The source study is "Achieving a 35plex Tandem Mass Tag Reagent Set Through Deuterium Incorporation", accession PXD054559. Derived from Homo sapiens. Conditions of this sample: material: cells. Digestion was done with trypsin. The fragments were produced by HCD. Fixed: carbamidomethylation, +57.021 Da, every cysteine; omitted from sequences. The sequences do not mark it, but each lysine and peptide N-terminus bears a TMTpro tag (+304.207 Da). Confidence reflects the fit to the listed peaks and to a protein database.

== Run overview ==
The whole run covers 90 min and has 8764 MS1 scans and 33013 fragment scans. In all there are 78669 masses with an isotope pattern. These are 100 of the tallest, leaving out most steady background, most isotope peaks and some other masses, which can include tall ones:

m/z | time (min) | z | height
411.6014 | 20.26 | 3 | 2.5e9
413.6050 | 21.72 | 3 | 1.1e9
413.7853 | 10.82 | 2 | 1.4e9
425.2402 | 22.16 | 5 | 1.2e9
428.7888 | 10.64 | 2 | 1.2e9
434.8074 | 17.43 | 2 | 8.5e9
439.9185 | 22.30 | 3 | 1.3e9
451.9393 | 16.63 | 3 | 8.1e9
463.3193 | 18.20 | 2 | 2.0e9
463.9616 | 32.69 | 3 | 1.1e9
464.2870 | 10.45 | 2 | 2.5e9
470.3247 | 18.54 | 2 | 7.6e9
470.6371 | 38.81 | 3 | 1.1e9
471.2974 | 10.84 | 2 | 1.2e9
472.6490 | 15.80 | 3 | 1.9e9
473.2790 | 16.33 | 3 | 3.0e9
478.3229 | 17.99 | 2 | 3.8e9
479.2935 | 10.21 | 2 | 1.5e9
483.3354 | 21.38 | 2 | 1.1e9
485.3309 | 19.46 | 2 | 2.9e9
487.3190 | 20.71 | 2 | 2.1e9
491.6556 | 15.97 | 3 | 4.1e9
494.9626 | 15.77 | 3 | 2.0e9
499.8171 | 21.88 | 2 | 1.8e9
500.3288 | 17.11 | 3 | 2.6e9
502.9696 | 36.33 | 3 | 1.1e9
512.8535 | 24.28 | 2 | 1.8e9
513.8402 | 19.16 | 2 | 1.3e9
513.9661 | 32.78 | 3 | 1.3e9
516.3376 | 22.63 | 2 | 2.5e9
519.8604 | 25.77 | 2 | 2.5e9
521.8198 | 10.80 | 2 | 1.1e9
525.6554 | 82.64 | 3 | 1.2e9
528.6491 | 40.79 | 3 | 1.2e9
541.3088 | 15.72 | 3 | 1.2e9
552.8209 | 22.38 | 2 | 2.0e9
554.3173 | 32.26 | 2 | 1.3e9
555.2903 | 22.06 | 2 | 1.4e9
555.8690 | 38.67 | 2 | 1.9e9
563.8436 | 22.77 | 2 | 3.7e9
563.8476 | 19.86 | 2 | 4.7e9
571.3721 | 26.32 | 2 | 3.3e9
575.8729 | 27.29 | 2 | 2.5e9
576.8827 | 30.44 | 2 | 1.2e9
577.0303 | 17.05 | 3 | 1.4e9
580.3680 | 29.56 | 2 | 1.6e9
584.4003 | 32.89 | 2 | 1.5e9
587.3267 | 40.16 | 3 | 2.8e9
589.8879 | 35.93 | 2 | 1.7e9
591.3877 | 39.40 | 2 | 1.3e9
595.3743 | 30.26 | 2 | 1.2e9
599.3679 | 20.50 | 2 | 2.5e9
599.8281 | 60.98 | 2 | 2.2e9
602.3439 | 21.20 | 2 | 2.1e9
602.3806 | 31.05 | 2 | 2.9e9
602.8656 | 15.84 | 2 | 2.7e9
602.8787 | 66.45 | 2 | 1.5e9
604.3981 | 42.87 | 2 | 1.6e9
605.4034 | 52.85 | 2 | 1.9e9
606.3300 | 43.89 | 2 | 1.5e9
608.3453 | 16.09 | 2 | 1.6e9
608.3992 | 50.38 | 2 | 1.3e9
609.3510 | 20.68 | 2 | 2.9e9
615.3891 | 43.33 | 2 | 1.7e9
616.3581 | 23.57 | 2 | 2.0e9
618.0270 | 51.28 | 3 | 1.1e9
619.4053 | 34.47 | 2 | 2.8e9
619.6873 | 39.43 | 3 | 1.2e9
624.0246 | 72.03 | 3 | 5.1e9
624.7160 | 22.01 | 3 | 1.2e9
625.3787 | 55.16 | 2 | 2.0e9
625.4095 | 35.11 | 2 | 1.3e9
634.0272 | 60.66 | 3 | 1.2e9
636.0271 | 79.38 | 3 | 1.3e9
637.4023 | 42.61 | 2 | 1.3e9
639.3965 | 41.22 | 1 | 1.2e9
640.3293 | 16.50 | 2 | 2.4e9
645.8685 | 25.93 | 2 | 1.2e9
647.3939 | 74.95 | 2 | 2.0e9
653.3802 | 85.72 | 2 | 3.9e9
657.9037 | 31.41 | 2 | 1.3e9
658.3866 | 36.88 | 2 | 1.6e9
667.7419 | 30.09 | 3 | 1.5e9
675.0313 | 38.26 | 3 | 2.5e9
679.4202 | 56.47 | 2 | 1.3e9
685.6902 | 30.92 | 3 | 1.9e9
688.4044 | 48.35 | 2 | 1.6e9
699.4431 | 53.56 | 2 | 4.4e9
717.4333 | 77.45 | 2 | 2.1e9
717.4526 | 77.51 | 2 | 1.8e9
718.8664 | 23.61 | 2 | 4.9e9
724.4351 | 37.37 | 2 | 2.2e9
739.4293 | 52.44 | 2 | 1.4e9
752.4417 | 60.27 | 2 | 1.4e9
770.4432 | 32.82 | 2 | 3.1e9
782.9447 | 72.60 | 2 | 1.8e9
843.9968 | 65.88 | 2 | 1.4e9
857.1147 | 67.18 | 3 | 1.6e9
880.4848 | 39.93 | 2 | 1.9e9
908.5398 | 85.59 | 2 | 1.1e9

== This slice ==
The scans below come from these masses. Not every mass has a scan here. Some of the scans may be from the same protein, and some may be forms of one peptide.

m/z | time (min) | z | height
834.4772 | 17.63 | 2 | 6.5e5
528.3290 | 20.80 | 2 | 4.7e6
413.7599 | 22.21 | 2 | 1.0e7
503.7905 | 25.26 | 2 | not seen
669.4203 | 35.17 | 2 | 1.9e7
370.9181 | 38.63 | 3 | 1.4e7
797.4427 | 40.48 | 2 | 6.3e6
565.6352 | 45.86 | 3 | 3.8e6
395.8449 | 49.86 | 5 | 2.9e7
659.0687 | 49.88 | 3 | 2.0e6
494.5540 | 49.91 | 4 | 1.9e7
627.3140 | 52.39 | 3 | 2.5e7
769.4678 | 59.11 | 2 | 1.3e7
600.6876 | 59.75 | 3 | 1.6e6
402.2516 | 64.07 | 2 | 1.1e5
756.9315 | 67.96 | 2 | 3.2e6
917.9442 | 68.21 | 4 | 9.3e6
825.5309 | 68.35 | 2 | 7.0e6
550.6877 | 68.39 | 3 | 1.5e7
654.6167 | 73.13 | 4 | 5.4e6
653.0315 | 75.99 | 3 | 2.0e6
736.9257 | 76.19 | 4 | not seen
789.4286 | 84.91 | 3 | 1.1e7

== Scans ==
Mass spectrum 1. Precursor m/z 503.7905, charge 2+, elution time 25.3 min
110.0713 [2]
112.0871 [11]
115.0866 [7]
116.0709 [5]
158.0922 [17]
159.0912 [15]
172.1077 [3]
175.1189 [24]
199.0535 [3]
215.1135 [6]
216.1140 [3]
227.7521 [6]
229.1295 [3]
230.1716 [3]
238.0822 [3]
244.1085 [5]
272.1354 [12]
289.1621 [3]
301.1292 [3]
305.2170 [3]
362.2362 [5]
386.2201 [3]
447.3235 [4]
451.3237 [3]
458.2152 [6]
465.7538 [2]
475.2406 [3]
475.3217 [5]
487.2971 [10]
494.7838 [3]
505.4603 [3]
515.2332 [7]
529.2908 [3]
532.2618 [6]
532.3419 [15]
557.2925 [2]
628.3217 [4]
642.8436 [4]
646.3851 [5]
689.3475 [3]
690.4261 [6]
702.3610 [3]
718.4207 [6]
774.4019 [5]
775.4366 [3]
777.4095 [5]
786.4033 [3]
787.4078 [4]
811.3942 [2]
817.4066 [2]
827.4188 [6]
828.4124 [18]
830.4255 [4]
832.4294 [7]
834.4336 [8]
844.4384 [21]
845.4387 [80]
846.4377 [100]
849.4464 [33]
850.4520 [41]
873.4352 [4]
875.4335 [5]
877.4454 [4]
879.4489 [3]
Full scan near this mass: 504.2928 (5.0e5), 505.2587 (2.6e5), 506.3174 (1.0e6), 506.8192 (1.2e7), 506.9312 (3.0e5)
Top candidate: GLGWGGR (near certain, 99%)
Source protein: Alpha-1,3/1,6-mannosyltransferase ALG2 (ALG2, Q9H553) (or a close relative)
Ions assigned: immonium R-NH3 = 112.0871 | y1-NH3 = 158.0922 | immonium W = 159.0912 | y1 = 175.1189 | y2-NH3 = 215.1135 | y3-NH3 = 272.1354 | y3 = 289.1621 | internal GWG = 301.1292 | whole tag = 305.2170 | b1 = 362.2362 | a2 = 447.3235 | y4-NH3 = 458.2152 | y4 = 475.2406 | b2 = 475.3217 | p-H2O++ = 494.7838 | y5-NH3 = 515.2332 | y5 = 532.2618 | b3 = 532.3419 | y6-NH3 = 628.3217 | a4 = 690.4261 | b4 = 718.4207 | b5 = 775.4366

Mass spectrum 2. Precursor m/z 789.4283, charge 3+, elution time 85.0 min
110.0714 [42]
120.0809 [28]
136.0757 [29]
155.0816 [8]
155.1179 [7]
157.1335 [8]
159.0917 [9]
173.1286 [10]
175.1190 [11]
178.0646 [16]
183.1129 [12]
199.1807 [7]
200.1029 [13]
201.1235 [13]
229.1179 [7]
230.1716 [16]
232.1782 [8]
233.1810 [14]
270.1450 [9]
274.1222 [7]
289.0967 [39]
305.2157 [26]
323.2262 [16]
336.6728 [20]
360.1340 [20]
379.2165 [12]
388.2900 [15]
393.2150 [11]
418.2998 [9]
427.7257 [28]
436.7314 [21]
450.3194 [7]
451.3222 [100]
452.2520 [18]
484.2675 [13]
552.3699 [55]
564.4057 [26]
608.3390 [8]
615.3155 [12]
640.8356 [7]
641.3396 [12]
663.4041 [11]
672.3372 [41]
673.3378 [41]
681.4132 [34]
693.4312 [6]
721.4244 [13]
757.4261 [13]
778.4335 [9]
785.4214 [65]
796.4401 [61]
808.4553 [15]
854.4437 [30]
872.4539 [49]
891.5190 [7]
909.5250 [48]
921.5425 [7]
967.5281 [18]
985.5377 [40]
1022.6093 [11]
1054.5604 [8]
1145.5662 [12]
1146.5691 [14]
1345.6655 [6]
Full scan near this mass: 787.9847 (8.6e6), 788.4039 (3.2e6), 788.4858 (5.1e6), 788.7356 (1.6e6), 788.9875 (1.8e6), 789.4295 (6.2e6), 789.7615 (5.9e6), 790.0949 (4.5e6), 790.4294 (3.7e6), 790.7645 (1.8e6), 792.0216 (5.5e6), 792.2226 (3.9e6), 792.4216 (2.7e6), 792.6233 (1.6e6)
Top candidate: M(+15.99)YGISLCQAILDETK (near certain, 99%)
Source protein: Annexin A1 (ANXA1, P04083)
Ions assigned: immonium Y = 136.0757 | internal IS-CO = 173.1286 | internal IS-H2O = 183.1129 | internal QA = 200.1029 | internal IS = 201.1235 | internal LD = 229.1179 | internal LC = 274.1222 | internal CQ = 289.0967 | whole tag = 305.2157 | internal CQA = 360.1340 | y1 = 451.3222 | b1 = 452.2520 | y2 = 552.3699 | b3-CH4SO = 608.3390 | b2 = 615.3155 | y3-H2O = 663.4041 | b3 = 672.3372 | y3 = 681.4132 | b4-CH4SO = 721.4244 | a4 = 757.4261 | y4-H2O = 778.4335 | b4 = 785.4214 | y4 = 796.4401 | b5-CH4SO = 808.4553 | b5-H2O = 854.4437 | b5 = 872.4539 | y5-H2O = 891.5190 | y5 = 909.5250 | b6-CH4SO = 921.5425 | b6-H2O = 967.5281 | b6 = 985.5377 | y6 = 1022.6093 | b7 = 1145.5662 | b7 M+1 = 1146.5691

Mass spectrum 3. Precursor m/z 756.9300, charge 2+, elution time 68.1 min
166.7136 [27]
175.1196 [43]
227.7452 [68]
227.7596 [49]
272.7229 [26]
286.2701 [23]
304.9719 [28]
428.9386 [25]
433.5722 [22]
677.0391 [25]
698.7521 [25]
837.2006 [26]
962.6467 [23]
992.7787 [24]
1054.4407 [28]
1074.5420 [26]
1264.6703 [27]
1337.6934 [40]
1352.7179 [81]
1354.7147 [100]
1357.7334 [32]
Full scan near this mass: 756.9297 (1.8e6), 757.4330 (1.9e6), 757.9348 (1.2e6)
Top candidate: no reliable match

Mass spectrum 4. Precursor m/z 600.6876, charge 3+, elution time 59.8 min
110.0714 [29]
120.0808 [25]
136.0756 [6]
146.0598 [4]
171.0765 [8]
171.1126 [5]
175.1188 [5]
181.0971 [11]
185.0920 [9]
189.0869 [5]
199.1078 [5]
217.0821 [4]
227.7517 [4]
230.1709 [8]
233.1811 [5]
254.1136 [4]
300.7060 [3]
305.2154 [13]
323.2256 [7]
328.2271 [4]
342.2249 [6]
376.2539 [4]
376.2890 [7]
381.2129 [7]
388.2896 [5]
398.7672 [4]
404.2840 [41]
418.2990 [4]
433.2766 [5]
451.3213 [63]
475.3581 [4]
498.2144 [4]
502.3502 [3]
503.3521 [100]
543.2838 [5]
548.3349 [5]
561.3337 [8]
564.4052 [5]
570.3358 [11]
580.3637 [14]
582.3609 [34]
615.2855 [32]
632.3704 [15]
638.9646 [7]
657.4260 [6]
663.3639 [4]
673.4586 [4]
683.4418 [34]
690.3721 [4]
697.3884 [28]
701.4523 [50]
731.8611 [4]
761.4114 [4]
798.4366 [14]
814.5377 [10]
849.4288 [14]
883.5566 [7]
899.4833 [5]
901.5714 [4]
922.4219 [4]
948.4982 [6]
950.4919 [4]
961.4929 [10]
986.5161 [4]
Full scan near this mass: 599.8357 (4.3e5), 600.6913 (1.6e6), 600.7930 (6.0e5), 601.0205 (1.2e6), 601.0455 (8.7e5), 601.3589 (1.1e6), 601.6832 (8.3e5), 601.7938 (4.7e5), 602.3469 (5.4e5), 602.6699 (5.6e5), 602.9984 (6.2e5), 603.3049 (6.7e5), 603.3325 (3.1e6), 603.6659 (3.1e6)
Top candidate: VVPTLSTTDMK (near certain, 99%)
Source protein: Nuclear factor related to kappa-B-binding protein (NFRKB, Q6P4R8)
Ions assigned: internal ST-H2O = 171.0765 | internal PT-CO = 171.1126 | internal PT-H2O = 181.0971 | internal ST = 189.0869 | internal PT = 199.1078 | internal TD = 217.0821 | whole tag = 305.2154 | a1 = 376.2890 | b1 = 404.2840 | y1 = 451.3213 | a2 = 475.3581 | b2 = 503.3521 | y2 = 582.3609 | a4 = 673.4586 | b4-H2O = 683.4418 | y10-NH3++ = 690.3721 | y3 = 697.3884 | b4 = 701.4523 | y4 = 798.4366 | b5 = 814.5377 | b6-H2O = 883.5566 | y5 = 899.4833 | b6 = 901.5714 | y6 = 986.5161

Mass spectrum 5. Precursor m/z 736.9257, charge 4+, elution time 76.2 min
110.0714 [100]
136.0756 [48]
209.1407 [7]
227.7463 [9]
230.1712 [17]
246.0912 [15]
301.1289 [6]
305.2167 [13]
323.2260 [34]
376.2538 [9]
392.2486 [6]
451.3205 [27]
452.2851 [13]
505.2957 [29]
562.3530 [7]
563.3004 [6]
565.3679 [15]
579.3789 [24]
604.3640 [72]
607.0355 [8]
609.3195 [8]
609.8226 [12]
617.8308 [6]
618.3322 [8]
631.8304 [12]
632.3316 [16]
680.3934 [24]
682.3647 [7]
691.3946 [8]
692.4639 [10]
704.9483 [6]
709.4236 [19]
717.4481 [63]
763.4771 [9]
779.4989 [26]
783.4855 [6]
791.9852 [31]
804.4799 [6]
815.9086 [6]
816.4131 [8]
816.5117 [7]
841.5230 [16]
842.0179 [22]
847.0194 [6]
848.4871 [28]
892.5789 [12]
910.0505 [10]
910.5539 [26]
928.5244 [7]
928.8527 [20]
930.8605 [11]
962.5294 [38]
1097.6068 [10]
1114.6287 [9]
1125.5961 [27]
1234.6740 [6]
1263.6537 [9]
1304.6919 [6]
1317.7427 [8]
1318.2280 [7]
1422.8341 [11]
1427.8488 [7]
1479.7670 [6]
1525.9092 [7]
Top candidate: no confident match

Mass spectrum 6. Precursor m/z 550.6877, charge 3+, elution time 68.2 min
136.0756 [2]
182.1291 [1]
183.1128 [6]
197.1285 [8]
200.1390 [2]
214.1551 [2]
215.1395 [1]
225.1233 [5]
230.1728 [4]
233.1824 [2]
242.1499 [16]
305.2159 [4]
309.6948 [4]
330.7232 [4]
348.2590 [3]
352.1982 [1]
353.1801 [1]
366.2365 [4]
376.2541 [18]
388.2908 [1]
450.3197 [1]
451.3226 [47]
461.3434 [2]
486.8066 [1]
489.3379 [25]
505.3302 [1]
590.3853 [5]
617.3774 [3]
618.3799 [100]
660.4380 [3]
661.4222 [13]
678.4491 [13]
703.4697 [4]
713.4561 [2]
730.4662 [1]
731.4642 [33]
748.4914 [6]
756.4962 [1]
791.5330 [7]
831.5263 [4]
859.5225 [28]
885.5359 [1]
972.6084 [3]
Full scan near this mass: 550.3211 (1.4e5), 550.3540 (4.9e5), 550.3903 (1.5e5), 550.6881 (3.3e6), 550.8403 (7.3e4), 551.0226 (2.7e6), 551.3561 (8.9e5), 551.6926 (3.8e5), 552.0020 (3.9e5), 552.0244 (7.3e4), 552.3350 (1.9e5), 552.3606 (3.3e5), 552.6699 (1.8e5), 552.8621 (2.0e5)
Top candidate: AIELQLQVK (near certain, 99%)
Source protein: RNA polymerase II-associated protein 3 (RPAP3, Q9H6T3)
Ions assigned: internal LQ-CO = 214.1551 | internal LQ = 242.1499 | whole tag = 305.2159 | a1 = 348.2590 | b1 = 376.2541 | y1 = 451.3226 | a2 = 461.3434 | b2 = 489.3379 | a3 = 590.3853 | b3 = 618.3799 | y3-H2O = 660.4380 | y3-NH3 = 661.4222 | y3 = 678.4491 | a4 = 703.4697 | b4-H2O = 713.4561 | b4 = 731.4642 | y4 = 791.5330 | a5 = 831.5263 | b5 = 859.5225 | b6 = 972.6084

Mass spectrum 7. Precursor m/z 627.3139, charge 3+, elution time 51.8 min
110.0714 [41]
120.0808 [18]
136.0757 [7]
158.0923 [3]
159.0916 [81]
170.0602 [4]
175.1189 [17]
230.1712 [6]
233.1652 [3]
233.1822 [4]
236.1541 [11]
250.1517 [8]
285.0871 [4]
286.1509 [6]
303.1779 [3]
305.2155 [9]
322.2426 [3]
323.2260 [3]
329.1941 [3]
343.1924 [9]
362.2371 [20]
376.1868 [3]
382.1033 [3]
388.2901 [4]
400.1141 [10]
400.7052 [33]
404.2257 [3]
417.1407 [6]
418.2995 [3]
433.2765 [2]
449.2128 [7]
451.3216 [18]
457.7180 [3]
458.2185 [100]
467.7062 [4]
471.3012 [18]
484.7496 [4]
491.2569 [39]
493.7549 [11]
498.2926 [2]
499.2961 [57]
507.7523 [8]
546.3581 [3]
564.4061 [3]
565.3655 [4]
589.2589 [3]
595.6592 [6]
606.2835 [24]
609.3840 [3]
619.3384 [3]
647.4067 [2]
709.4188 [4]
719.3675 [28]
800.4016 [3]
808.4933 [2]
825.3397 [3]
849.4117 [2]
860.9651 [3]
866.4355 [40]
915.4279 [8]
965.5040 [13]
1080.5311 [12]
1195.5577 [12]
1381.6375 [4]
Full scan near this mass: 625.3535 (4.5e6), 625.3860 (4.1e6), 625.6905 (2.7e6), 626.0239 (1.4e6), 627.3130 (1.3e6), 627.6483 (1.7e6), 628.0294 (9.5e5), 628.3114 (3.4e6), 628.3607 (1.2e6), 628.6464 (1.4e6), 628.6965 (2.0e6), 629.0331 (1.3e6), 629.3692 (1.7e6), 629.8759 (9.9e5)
Top candidate: GHWDDVFLDSTQR (near certain, 99%)
Source protein: RNA polymerase II-associated protein 3 (RPAP3, Q9H6T3)
Ions assigned: immonium H = 110.0714 | immonium F = 120.0808 | y1-NH3 = 158.0923 | immonium W = 159.0916 | y1 = 175.1189 | b2++ = 250.1517 | y2-NH3 = 286.1509 | y2 = 303.1779 | whole tag = 305.2155 | b3++ = 343.1924 | b1 = 362.2371 | internal FLD = 376.1868 | b4++ = 400.7052 | y3 = 404.2257 | internal WDD = 417.1407 | b5-H2O++ = 449.2128 | b5++ = 458.2185 | a2 = 471.3012 | y4 = 491.2569 | b2 = 499.2961 | b6++ = 507.7523 | y5-NH3 = 589.2589 | y5 = 606.2835 | y6 = 719.3675 | b4 = 800.4016 | y7-NH3 = 849.4117 | y7 = 866.4355 | b5 = 915.4279 | y8 = 965.5040 | y9 = 1080.5311 | y10 = 1195.5577 | y11 = 1381.6375

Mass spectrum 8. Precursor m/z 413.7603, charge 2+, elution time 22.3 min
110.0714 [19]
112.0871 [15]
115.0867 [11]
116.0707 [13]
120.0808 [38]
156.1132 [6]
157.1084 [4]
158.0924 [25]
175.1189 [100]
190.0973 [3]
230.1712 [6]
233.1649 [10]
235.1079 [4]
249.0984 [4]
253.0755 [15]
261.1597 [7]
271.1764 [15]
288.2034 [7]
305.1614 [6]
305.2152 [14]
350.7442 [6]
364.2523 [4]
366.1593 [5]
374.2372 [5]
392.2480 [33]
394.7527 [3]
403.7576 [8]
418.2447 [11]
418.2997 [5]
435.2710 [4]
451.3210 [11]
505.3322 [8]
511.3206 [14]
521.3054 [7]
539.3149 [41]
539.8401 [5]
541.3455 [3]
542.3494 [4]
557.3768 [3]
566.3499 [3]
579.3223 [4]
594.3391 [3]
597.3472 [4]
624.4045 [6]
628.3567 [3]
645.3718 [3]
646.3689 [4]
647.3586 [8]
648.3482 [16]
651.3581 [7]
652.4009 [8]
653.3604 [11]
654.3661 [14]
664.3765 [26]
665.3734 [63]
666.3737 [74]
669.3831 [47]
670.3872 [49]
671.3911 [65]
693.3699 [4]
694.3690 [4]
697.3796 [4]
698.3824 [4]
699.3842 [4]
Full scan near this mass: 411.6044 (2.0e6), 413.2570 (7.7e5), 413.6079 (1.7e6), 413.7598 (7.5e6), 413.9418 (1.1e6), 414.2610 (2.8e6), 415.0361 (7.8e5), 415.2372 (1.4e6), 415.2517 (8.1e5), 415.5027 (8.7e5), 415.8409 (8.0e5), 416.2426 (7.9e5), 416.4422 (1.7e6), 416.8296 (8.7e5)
Top candidate: not identified

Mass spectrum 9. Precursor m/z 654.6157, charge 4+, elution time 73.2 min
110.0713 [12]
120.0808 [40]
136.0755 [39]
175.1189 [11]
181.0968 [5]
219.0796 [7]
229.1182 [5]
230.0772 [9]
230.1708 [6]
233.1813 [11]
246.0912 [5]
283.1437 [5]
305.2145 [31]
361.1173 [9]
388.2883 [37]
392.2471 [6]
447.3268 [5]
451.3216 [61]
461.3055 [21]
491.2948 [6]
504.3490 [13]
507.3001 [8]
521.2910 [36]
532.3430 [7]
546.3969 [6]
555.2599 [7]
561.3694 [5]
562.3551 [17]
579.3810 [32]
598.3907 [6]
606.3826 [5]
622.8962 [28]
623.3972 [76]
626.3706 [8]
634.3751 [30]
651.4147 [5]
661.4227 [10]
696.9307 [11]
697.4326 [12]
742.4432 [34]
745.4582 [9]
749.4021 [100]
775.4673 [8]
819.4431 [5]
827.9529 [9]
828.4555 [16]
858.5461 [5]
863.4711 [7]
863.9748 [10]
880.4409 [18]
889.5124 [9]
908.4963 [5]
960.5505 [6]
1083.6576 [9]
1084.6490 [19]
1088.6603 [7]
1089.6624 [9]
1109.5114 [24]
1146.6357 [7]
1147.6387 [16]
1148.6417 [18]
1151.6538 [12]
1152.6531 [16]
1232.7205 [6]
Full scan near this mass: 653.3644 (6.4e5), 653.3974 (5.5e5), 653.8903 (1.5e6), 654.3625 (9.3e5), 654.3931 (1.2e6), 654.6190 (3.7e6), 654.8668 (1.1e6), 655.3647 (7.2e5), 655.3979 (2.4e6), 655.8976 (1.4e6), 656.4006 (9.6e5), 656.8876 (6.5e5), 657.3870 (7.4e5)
Top candidate: SEIDMNDIKAFYQK via the M+1 peak (near certain, 99%)
Source protein: Annexin A1 (ANXA1, P04083)
Ions assigned: immonium F = 120.0808 | immonium Y = 136.0755 | internal ID = 229.1182 | internal ND = 230.0772 | internal MN = 246.0912 | whole tag = 305.2145 | internal DMN = 361.1173 | b1 = 392.2471 | y1 = 451.3216 | internal KA = 504.3490 | b2 = 521.2910 | internal IK = 546.3969 | y2-H2O = 561.3694 | y2-NH3 = 562.3551 | y2 = 579.3810 | a3 = 606.3826 | b3 = 634.3751 | internal KAF = 651.4147 | internal DIK = 661.4227 | y6++ = 696.9307 | y6++ M+1 = 697.4326 | y3 = 742.4432 | b4 = 749.4021 | internal NDIK = 775.4673 | b9-NH3++ = 819.4431 | b9++ = 827.9529 | b9++ M+1 = 828.4555 | b10++ = 863.4711 | b10++ M+1 = 863.9748 | b5 = 880.4409 | y4 = 889.5124 | y5 = 960.5505 | b7 = 1109.5114

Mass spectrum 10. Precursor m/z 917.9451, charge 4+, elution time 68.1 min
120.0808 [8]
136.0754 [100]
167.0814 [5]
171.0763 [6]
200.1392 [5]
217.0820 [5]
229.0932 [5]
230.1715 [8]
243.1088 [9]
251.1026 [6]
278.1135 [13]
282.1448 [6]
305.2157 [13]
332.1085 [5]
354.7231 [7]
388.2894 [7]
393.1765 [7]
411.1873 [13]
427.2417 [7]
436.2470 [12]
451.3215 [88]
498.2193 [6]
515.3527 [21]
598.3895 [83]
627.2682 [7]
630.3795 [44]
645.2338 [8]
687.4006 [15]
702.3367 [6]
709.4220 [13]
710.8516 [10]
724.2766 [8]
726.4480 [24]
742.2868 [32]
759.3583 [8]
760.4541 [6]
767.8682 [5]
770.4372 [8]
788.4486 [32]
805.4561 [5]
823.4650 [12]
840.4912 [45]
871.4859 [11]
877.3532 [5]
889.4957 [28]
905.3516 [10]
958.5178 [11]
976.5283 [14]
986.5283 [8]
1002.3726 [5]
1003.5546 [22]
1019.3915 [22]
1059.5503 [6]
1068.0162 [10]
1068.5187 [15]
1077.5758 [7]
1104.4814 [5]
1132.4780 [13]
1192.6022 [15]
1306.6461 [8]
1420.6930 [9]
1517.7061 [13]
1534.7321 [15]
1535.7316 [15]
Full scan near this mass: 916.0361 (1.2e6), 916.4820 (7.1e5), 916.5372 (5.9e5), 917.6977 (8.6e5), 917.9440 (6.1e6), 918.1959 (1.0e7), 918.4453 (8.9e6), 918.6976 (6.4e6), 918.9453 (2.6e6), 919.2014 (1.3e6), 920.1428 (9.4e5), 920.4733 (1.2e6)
Top candidate: no confident match

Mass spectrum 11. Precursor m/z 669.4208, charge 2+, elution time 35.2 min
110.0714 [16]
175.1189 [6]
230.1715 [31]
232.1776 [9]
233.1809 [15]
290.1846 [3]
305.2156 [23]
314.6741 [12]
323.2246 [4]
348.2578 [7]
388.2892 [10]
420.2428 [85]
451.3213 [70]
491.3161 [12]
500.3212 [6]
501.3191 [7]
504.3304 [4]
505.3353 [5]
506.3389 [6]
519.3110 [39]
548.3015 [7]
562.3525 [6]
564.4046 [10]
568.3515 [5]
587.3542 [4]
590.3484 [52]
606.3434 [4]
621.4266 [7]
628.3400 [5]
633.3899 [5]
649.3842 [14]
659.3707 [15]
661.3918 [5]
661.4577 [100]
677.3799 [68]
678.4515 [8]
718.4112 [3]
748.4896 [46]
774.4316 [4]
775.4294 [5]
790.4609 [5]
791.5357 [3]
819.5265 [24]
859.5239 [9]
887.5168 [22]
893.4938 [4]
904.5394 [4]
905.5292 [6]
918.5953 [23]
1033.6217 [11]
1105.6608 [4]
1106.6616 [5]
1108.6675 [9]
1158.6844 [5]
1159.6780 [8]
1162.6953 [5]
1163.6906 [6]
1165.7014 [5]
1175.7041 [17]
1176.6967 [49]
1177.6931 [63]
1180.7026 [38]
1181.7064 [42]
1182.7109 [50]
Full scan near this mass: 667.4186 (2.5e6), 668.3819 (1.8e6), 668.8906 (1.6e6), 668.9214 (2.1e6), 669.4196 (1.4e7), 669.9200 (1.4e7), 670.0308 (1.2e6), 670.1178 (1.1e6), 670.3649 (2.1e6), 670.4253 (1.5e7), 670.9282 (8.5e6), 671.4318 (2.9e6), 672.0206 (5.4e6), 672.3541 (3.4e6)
Top candidate: DVASPLK (near certain, 99%)
Source protein: Nucleoporin NUP188 (NUP188, Q5SRE5)
Ions assigned: whole tag = 305.2156 | b1 = 420.2428 | y1 = 451.3213 | a2 = 491.3161 | b2 = 519.3110 | a3 = 562.3525 | y2 = 564.4046 | b3 = 590.3484 | a4 = 649.3842 | b4-H2O = 659.3707 | y3 = 661.4577 | b4 = 677.3799 | y4 = 748.4896 | b5 = 774.4316 | y5 = 819.5265 | a6 = 859.5239 | b6 = 887.5168 | y6 = 918.5953

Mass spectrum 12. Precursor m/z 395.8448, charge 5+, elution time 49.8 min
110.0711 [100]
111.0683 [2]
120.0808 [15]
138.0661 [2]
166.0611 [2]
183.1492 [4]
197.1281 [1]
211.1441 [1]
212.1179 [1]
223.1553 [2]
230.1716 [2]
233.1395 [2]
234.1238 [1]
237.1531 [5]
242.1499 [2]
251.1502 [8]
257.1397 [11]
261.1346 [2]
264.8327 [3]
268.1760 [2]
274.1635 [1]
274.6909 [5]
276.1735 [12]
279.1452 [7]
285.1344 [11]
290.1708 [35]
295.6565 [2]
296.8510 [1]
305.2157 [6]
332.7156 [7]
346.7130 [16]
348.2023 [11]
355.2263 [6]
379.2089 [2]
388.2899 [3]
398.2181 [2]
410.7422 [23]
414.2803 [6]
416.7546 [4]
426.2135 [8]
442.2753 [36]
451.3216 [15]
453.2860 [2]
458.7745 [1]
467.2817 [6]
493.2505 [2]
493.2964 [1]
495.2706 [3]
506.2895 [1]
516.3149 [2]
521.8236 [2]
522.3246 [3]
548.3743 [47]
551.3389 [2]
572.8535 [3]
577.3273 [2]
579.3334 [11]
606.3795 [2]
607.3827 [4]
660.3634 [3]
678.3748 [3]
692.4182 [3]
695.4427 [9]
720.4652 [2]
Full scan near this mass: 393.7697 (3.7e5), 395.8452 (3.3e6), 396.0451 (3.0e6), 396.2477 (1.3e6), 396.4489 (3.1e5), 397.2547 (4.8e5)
Top candidate: HHLQIPIHFPK (near certain, 99%)
Source protein: Glutathione S-transferase kappa 1 (GSTK1, Q9Y2Q3)
Ions assigned: immonium H = 110.0711 | immonium F = 120.0808 | internal IP-CO = 183.1492 | internal IP = 211.1441 | internal HL-CO = 223.1553 | internal LQ = 242.1499 | internal HL = 251.1502 | internal HF-CO = 257.1397 | b4+++ = 274.1635 | y2++ = 274.6909 | internal HF = 285.1344 | b2++ = 290.1708 | whole tag = 305.2157 | b3++ = 346.7130 | internal PIH = 348.2023 | internal HLQ = 379.2089 | internal IHF = 398.2181 | b4++ = 410.7422 | a1 = 414.2803 | y4++ = 416.7546 | b1 = 442.2753 | y1 = 451.3216 | b5-NH3++ = 458.7745 | b5++ = 467.2817 | internal PIHF = 495.2706 | y6++ = 521.8236 | y2 = 548.3743 | a2 = 551.3389 | b2 = 579.3334 | b3 = 692.4182 | y3 = 695.4427

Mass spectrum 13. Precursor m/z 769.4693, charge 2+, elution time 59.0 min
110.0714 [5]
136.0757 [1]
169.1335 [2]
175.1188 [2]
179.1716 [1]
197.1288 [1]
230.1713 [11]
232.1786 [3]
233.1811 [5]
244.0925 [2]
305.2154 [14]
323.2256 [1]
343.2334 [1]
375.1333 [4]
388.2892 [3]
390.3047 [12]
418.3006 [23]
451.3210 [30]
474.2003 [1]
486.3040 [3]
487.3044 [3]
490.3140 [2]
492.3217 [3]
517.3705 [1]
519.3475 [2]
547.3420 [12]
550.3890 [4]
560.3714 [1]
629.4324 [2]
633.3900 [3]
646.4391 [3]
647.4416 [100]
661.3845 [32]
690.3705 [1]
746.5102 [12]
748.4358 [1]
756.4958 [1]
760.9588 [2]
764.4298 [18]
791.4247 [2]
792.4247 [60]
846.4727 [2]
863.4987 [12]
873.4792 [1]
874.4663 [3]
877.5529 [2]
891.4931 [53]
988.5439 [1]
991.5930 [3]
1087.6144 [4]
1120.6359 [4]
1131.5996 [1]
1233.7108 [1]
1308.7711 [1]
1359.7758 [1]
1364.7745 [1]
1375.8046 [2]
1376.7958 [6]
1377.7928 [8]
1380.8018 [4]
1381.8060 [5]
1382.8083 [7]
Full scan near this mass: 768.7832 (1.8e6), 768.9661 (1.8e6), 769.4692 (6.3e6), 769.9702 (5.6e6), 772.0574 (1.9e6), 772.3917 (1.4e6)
Top candidate: IENMVPVK (near certain, 99%)
Source protein: Cytochrome c oxidase assembly protein COX11, mitochondrial (COX11, Q9Y6N1)
Ions assigned: internal VP-CO = 169.1335 | internal VP = 197.1288 | internal EN = 244.0925 | whole tag = 305.2154 | internal ENM = 375.1333 | a1 = 390.3047 | b1 = 418.3006 | y1 = 451.3210 | internal ENMV = 474.2003 | a2 = 519.3475 | b2 = 547.3420 | y2 = 550.3890 | y3-H2O = 629.4324 | a3 = 633.3900 | y3 = 647.4416 | b3 = 661.3845 | y4 = 746.5102 | p-NH3++ = 760.9588 | a4 = 764.4298 | b4 = 792.4247 | a5 = 863.4987 | b5-H2O = 873.4792 | b5-NH3 = 874.4663 | y5 = 877.5529 | b5 = 891.4931 | b6 = 988.5439 | y6 = 991.5930 | b7 = 1087.6144 | y7 = 1120.6359

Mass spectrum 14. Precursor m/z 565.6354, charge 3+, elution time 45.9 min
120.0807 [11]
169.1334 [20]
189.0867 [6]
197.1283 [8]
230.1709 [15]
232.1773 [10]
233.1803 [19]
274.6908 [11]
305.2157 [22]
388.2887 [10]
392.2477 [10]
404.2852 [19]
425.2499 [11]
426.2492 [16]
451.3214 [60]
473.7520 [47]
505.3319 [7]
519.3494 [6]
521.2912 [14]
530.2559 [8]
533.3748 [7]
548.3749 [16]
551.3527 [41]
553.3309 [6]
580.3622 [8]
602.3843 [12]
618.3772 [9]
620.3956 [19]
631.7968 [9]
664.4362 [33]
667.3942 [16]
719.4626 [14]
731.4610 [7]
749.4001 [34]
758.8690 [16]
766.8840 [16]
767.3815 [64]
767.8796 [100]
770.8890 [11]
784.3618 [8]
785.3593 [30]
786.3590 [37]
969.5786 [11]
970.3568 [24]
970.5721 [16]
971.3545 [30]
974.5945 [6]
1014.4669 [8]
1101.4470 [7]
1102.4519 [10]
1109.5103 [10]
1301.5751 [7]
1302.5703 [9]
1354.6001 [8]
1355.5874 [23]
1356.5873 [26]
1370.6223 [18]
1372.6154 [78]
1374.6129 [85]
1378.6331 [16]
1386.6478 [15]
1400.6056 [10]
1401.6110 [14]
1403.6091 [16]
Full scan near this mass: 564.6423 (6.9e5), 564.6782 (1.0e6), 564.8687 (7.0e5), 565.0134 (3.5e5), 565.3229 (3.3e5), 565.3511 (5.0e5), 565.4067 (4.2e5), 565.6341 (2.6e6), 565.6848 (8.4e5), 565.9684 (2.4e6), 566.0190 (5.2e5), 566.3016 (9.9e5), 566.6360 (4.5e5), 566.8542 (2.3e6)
Top candidate: SEIDMNDIK plus a sodium ion in place of a proton (+21.982 Da), site not determined (long shot, 35%)
Source protein: Annexin A1 (ANXA1, P04083), if the peptide is right
Ions assigned: whole tag = 305.2157 | b1 = 392.2477 | y1 = 451.3214 | y5++ = 473.7520 | b2 = 521.2912 | b4 = 749.4001

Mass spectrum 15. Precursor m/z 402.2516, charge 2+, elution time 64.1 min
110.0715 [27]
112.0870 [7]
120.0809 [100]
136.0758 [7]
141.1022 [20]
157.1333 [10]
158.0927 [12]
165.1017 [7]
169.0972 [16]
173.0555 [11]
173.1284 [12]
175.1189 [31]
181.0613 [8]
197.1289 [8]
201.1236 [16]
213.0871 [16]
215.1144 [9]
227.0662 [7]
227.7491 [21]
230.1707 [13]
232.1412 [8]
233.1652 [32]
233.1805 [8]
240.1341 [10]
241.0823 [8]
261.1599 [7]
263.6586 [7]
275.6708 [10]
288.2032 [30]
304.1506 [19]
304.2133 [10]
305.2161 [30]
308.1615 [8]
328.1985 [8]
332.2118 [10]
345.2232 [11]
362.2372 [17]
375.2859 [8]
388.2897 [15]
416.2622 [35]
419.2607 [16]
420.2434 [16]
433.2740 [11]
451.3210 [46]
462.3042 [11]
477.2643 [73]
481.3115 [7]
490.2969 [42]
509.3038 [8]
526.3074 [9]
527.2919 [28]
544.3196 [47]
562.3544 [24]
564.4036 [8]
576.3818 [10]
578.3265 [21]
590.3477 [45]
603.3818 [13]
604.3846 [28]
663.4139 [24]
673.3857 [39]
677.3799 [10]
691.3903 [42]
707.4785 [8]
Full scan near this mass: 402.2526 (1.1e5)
Top candidate: no reliable match

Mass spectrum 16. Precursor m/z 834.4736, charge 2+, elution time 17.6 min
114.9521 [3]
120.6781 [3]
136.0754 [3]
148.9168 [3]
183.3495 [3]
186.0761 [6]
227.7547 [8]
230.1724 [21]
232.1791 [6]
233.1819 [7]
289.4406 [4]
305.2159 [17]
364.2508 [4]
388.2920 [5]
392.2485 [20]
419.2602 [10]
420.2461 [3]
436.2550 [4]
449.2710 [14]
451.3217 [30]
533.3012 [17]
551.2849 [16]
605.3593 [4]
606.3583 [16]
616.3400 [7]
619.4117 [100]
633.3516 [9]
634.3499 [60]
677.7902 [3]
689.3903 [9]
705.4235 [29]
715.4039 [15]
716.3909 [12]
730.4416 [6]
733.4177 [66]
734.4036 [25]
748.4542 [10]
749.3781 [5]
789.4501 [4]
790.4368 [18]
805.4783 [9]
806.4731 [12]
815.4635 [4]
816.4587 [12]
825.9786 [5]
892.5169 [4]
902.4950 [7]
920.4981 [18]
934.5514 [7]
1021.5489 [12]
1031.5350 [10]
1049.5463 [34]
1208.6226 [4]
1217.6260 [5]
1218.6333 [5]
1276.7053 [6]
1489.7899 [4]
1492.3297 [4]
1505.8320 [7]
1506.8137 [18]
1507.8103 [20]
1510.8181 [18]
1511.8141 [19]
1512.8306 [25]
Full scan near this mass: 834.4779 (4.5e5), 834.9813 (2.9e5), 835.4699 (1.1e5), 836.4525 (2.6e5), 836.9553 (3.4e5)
Top candidate: SGPSTVSEPAK (very likely, 90%)
Source protein: Nuclear factor related to kappa-B-binding protein (NFRKB, Q6P4R8)
Ions assigned: whole tag = 305.2159 | a1 = 364.2508 | b1 = 392.2485 | b2 = 449.2710 | y1 = 451.3217 | a4 = 605.3593 | y3 = 619.4117 | b4 = 633.3516 | b5-H2O = 716.3909 | y4-H2O = 730.4416 | b5 = 734.4036 | y4 = 748.4542 | b6-H2O = 815.4635 | p-NH3++ = 825.9786 | b7-H2O = 902.4950 | b7 = 920.4981 | y6 = 934.5514 | a8 = 1021.5489 | b8-H2O = 1031.5350 | b8 = 1049.5463 | b10 = 1217.6260 | b10 M+1 = 1218.6333 | y10 = 1276.7053

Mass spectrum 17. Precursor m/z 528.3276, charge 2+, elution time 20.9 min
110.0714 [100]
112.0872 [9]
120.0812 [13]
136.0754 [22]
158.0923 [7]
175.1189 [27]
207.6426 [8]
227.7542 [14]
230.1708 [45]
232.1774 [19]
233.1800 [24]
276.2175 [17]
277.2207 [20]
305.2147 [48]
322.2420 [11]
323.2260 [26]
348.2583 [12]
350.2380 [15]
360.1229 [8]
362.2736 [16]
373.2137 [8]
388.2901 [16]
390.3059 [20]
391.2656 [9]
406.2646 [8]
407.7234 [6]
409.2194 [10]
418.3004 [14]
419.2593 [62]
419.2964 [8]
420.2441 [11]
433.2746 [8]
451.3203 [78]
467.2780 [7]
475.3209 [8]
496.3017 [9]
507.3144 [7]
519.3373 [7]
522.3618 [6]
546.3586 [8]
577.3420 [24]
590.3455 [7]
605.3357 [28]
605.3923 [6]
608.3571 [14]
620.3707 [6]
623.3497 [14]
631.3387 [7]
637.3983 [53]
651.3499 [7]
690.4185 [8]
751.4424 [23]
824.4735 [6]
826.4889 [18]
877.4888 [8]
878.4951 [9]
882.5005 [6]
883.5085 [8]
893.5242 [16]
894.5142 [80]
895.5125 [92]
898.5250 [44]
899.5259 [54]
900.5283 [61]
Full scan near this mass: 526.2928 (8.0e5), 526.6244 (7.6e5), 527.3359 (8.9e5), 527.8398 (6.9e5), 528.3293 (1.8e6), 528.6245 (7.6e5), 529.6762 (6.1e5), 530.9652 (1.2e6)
Top candidate: unidentified

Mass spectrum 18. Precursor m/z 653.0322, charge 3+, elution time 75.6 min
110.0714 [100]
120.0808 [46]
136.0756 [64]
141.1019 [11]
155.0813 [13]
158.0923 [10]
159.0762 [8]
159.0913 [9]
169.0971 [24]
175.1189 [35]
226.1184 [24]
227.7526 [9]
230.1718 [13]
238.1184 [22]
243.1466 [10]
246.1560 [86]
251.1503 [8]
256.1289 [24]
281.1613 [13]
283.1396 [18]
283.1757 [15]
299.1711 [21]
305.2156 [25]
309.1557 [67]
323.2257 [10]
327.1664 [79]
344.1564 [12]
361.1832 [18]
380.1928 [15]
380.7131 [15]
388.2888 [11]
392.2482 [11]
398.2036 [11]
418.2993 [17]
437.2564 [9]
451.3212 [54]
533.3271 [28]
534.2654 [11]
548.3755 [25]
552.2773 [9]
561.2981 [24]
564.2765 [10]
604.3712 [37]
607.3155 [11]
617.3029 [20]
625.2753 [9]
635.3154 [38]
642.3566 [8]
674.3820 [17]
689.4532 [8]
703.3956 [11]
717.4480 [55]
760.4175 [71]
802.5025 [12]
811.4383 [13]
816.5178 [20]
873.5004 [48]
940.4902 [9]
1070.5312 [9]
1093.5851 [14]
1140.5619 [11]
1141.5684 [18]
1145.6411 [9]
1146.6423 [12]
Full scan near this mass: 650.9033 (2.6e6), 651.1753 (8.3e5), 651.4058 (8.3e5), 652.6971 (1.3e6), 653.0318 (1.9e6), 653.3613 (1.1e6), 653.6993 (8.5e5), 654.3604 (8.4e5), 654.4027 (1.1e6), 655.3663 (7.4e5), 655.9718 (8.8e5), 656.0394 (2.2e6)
Top candidate: no peptide assigned

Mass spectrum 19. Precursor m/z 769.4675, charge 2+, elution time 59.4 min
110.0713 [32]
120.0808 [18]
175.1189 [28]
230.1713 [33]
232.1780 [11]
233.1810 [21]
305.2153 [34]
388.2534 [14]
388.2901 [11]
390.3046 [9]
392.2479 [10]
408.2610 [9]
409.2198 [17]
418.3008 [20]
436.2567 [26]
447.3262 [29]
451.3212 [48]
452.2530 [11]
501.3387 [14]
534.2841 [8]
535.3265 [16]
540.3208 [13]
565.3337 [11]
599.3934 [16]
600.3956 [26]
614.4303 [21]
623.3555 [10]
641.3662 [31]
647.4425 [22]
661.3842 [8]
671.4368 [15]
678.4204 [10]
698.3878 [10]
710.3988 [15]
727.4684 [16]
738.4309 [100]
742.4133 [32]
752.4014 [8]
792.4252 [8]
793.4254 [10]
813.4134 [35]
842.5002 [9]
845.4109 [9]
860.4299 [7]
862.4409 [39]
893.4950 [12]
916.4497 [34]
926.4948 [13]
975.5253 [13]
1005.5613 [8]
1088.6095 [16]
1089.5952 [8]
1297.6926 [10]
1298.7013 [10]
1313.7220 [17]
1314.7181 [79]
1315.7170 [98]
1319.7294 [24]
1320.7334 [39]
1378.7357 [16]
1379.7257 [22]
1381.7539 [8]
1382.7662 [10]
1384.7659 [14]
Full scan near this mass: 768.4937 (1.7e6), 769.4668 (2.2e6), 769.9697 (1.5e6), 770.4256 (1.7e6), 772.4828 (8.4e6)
The same precursor as scan 13 and at about the same time. The peaks in common include scan 13's b1, b3, b4, y1 and y3.
Top candidate: IENMVPVK (very likely, 90%)
Source protein: Cytochrome c oxidase assembly protein COX11, mitochondrial (COX11, Q9Y6N1)
Ions assigned: whole tag = 305.2153 | a1 = 390.3046 | b1 = 418.3008 | y1 = 451.3212 | y3 = 647.4425 | b3 = 661.3842 | b4 = 792.4252

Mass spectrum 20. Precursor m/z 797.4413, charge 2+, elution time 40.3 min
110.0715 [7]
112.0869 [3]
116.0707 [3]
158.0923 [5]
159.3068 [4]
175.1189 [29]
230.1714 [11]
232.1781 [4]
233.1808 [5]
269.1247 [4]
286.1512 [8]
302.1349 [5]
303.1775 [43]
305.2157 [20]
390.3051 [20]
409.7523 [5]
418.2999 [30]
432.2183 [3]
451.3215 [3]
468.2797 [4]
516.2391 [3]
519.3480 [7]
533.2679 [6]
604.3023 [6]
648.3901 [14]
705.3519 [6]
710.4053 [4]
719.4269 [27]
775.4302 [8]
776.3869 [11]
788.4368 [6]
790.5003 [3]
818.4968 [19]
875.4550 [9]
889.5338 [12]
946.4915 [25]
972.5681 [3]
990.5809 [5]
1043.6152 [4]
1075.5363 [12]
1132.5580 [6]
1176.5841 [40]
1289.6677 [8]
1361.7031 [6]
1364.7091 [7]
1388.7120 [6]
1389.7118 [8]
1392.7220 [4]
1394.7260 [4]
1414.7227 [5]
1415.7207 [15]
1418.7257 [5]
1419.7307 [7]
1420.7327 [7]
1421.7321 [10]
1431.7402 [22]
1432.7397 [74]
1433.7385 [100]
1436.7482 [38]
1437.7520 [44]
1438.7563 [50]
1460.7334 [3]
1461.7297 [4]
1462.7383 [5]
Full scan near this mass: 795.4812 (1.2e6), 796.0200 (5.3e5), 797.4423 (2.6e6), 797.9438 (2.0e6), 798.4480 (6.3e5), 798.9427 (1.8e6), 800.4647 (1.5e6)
Top candidate: ITEAVATATEQR (near certain, 99%)
Source protein: Protein CASP (CUX1, Q13948)
Ions assigned: immonium R-NH3 = 112.0869 | y1-NH3 = 158.0923 | y1 = 175.1189 | y2-NH3 = 286.1512 | internal TEA = 302.1349 | y2 = 303.1775 | whole tag = 305.2157 | a1 = 390.3051 | b1 = 418.2999 | y3 = 432.2183 | y4-NH3 = 516.2391 | b2 = 519.3480 | y4 = 533.2679 | y5 = 604.3023 | b3 = 648.3901 | y6 = 705.3519 | b4 = 719.4269 | y7 = 776.3869 | p-H2O++ = 788.4368 | a5 = 790.5003 | b5 = 818.4968 | y8 = 875.4550 | b6 = 889.5338 | y9 = 946.4915 | b7-H2O = 972.5681 | b7 = 990.5809 | b8-H2O = 1043.6152 | y10 = 1075.5363 | y11 = 1176.5841

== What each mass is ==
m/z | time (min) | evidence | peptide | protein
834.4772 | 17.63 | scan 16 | SGPSTVSEPAK | NFRKB
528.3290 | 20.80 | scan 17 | unassigned | -
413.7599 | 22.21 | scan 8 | unassigned | -
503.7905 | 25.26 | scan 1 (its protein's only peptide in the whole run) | GLGWGGR | ALG2 (or a close relative) (rests on one peptide)
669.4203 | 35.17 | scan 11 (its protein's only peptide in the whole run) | DVASPLK | NUP188 (rests on one peptide)
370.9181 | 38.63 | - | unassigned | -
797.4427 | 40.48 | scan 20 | ITEAVATATEQR | CUX1
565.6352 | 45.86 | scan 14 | SEIDMNDIK + a sodium ion in place of a proton (+21.982 Da) (site open) (only a guess) | ANXA1, if the peptide is right
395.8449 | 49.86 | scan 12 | HHLQIPIHFPK | GSTK1
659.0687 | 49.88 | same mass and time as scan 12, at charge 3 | HHLQIPIHFPK | GSTK1
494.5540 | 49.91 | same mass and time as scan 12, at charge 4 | HHLQIPIHFPK | GSTK1
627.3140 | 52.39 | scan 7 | GHWDDVFLDSTQR | RPAP3
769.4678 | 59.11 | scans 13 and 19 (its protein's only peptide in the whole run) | IENMVPVK | COX11 (rests on one peptide)
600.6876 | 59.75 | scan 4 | VVPTLSTTDMK | NFRKB
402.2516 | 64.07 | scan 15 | unassigned | -
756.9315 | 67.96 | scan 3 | unassigned | -
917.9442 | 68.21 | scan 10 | unassigned | -
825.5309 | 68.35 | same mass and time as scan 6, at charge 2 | AIELQLQVK | RPAP3
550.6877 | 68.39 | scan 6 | AIELQLQVK | RPAP3
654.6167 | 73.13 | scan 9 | SEIDMNDIKAFYQK via the M+1 peak | ANXA1
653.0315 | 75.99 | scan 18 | unassigned | -
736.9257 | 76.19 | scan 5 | unassigned | -
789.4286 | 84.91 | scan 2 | M(+15.99)YGISLCQAILDETK | ANXA1

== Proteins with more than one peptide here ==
- Scans 2 and 9: 2 peptides of Annexin A1 (ANXA1, P04083). These scans cover residues 304-332 of its 346 residues. Scan 14 may belong here too.
- Scans 4 and 16: 2 peptides of Nuclear factor related to kappa-B-binding protein (NFRKB, Q6P4R8). These scans cover residues 235-245 and 746-756 of its 1299 residues.
- Scans 6 and 7: 2 peptides of RNA polymerase II-associated protein 3 (RPAP3, Q9H6T3). These scans cover residues 7-15 and 401-413 of its 665 residues.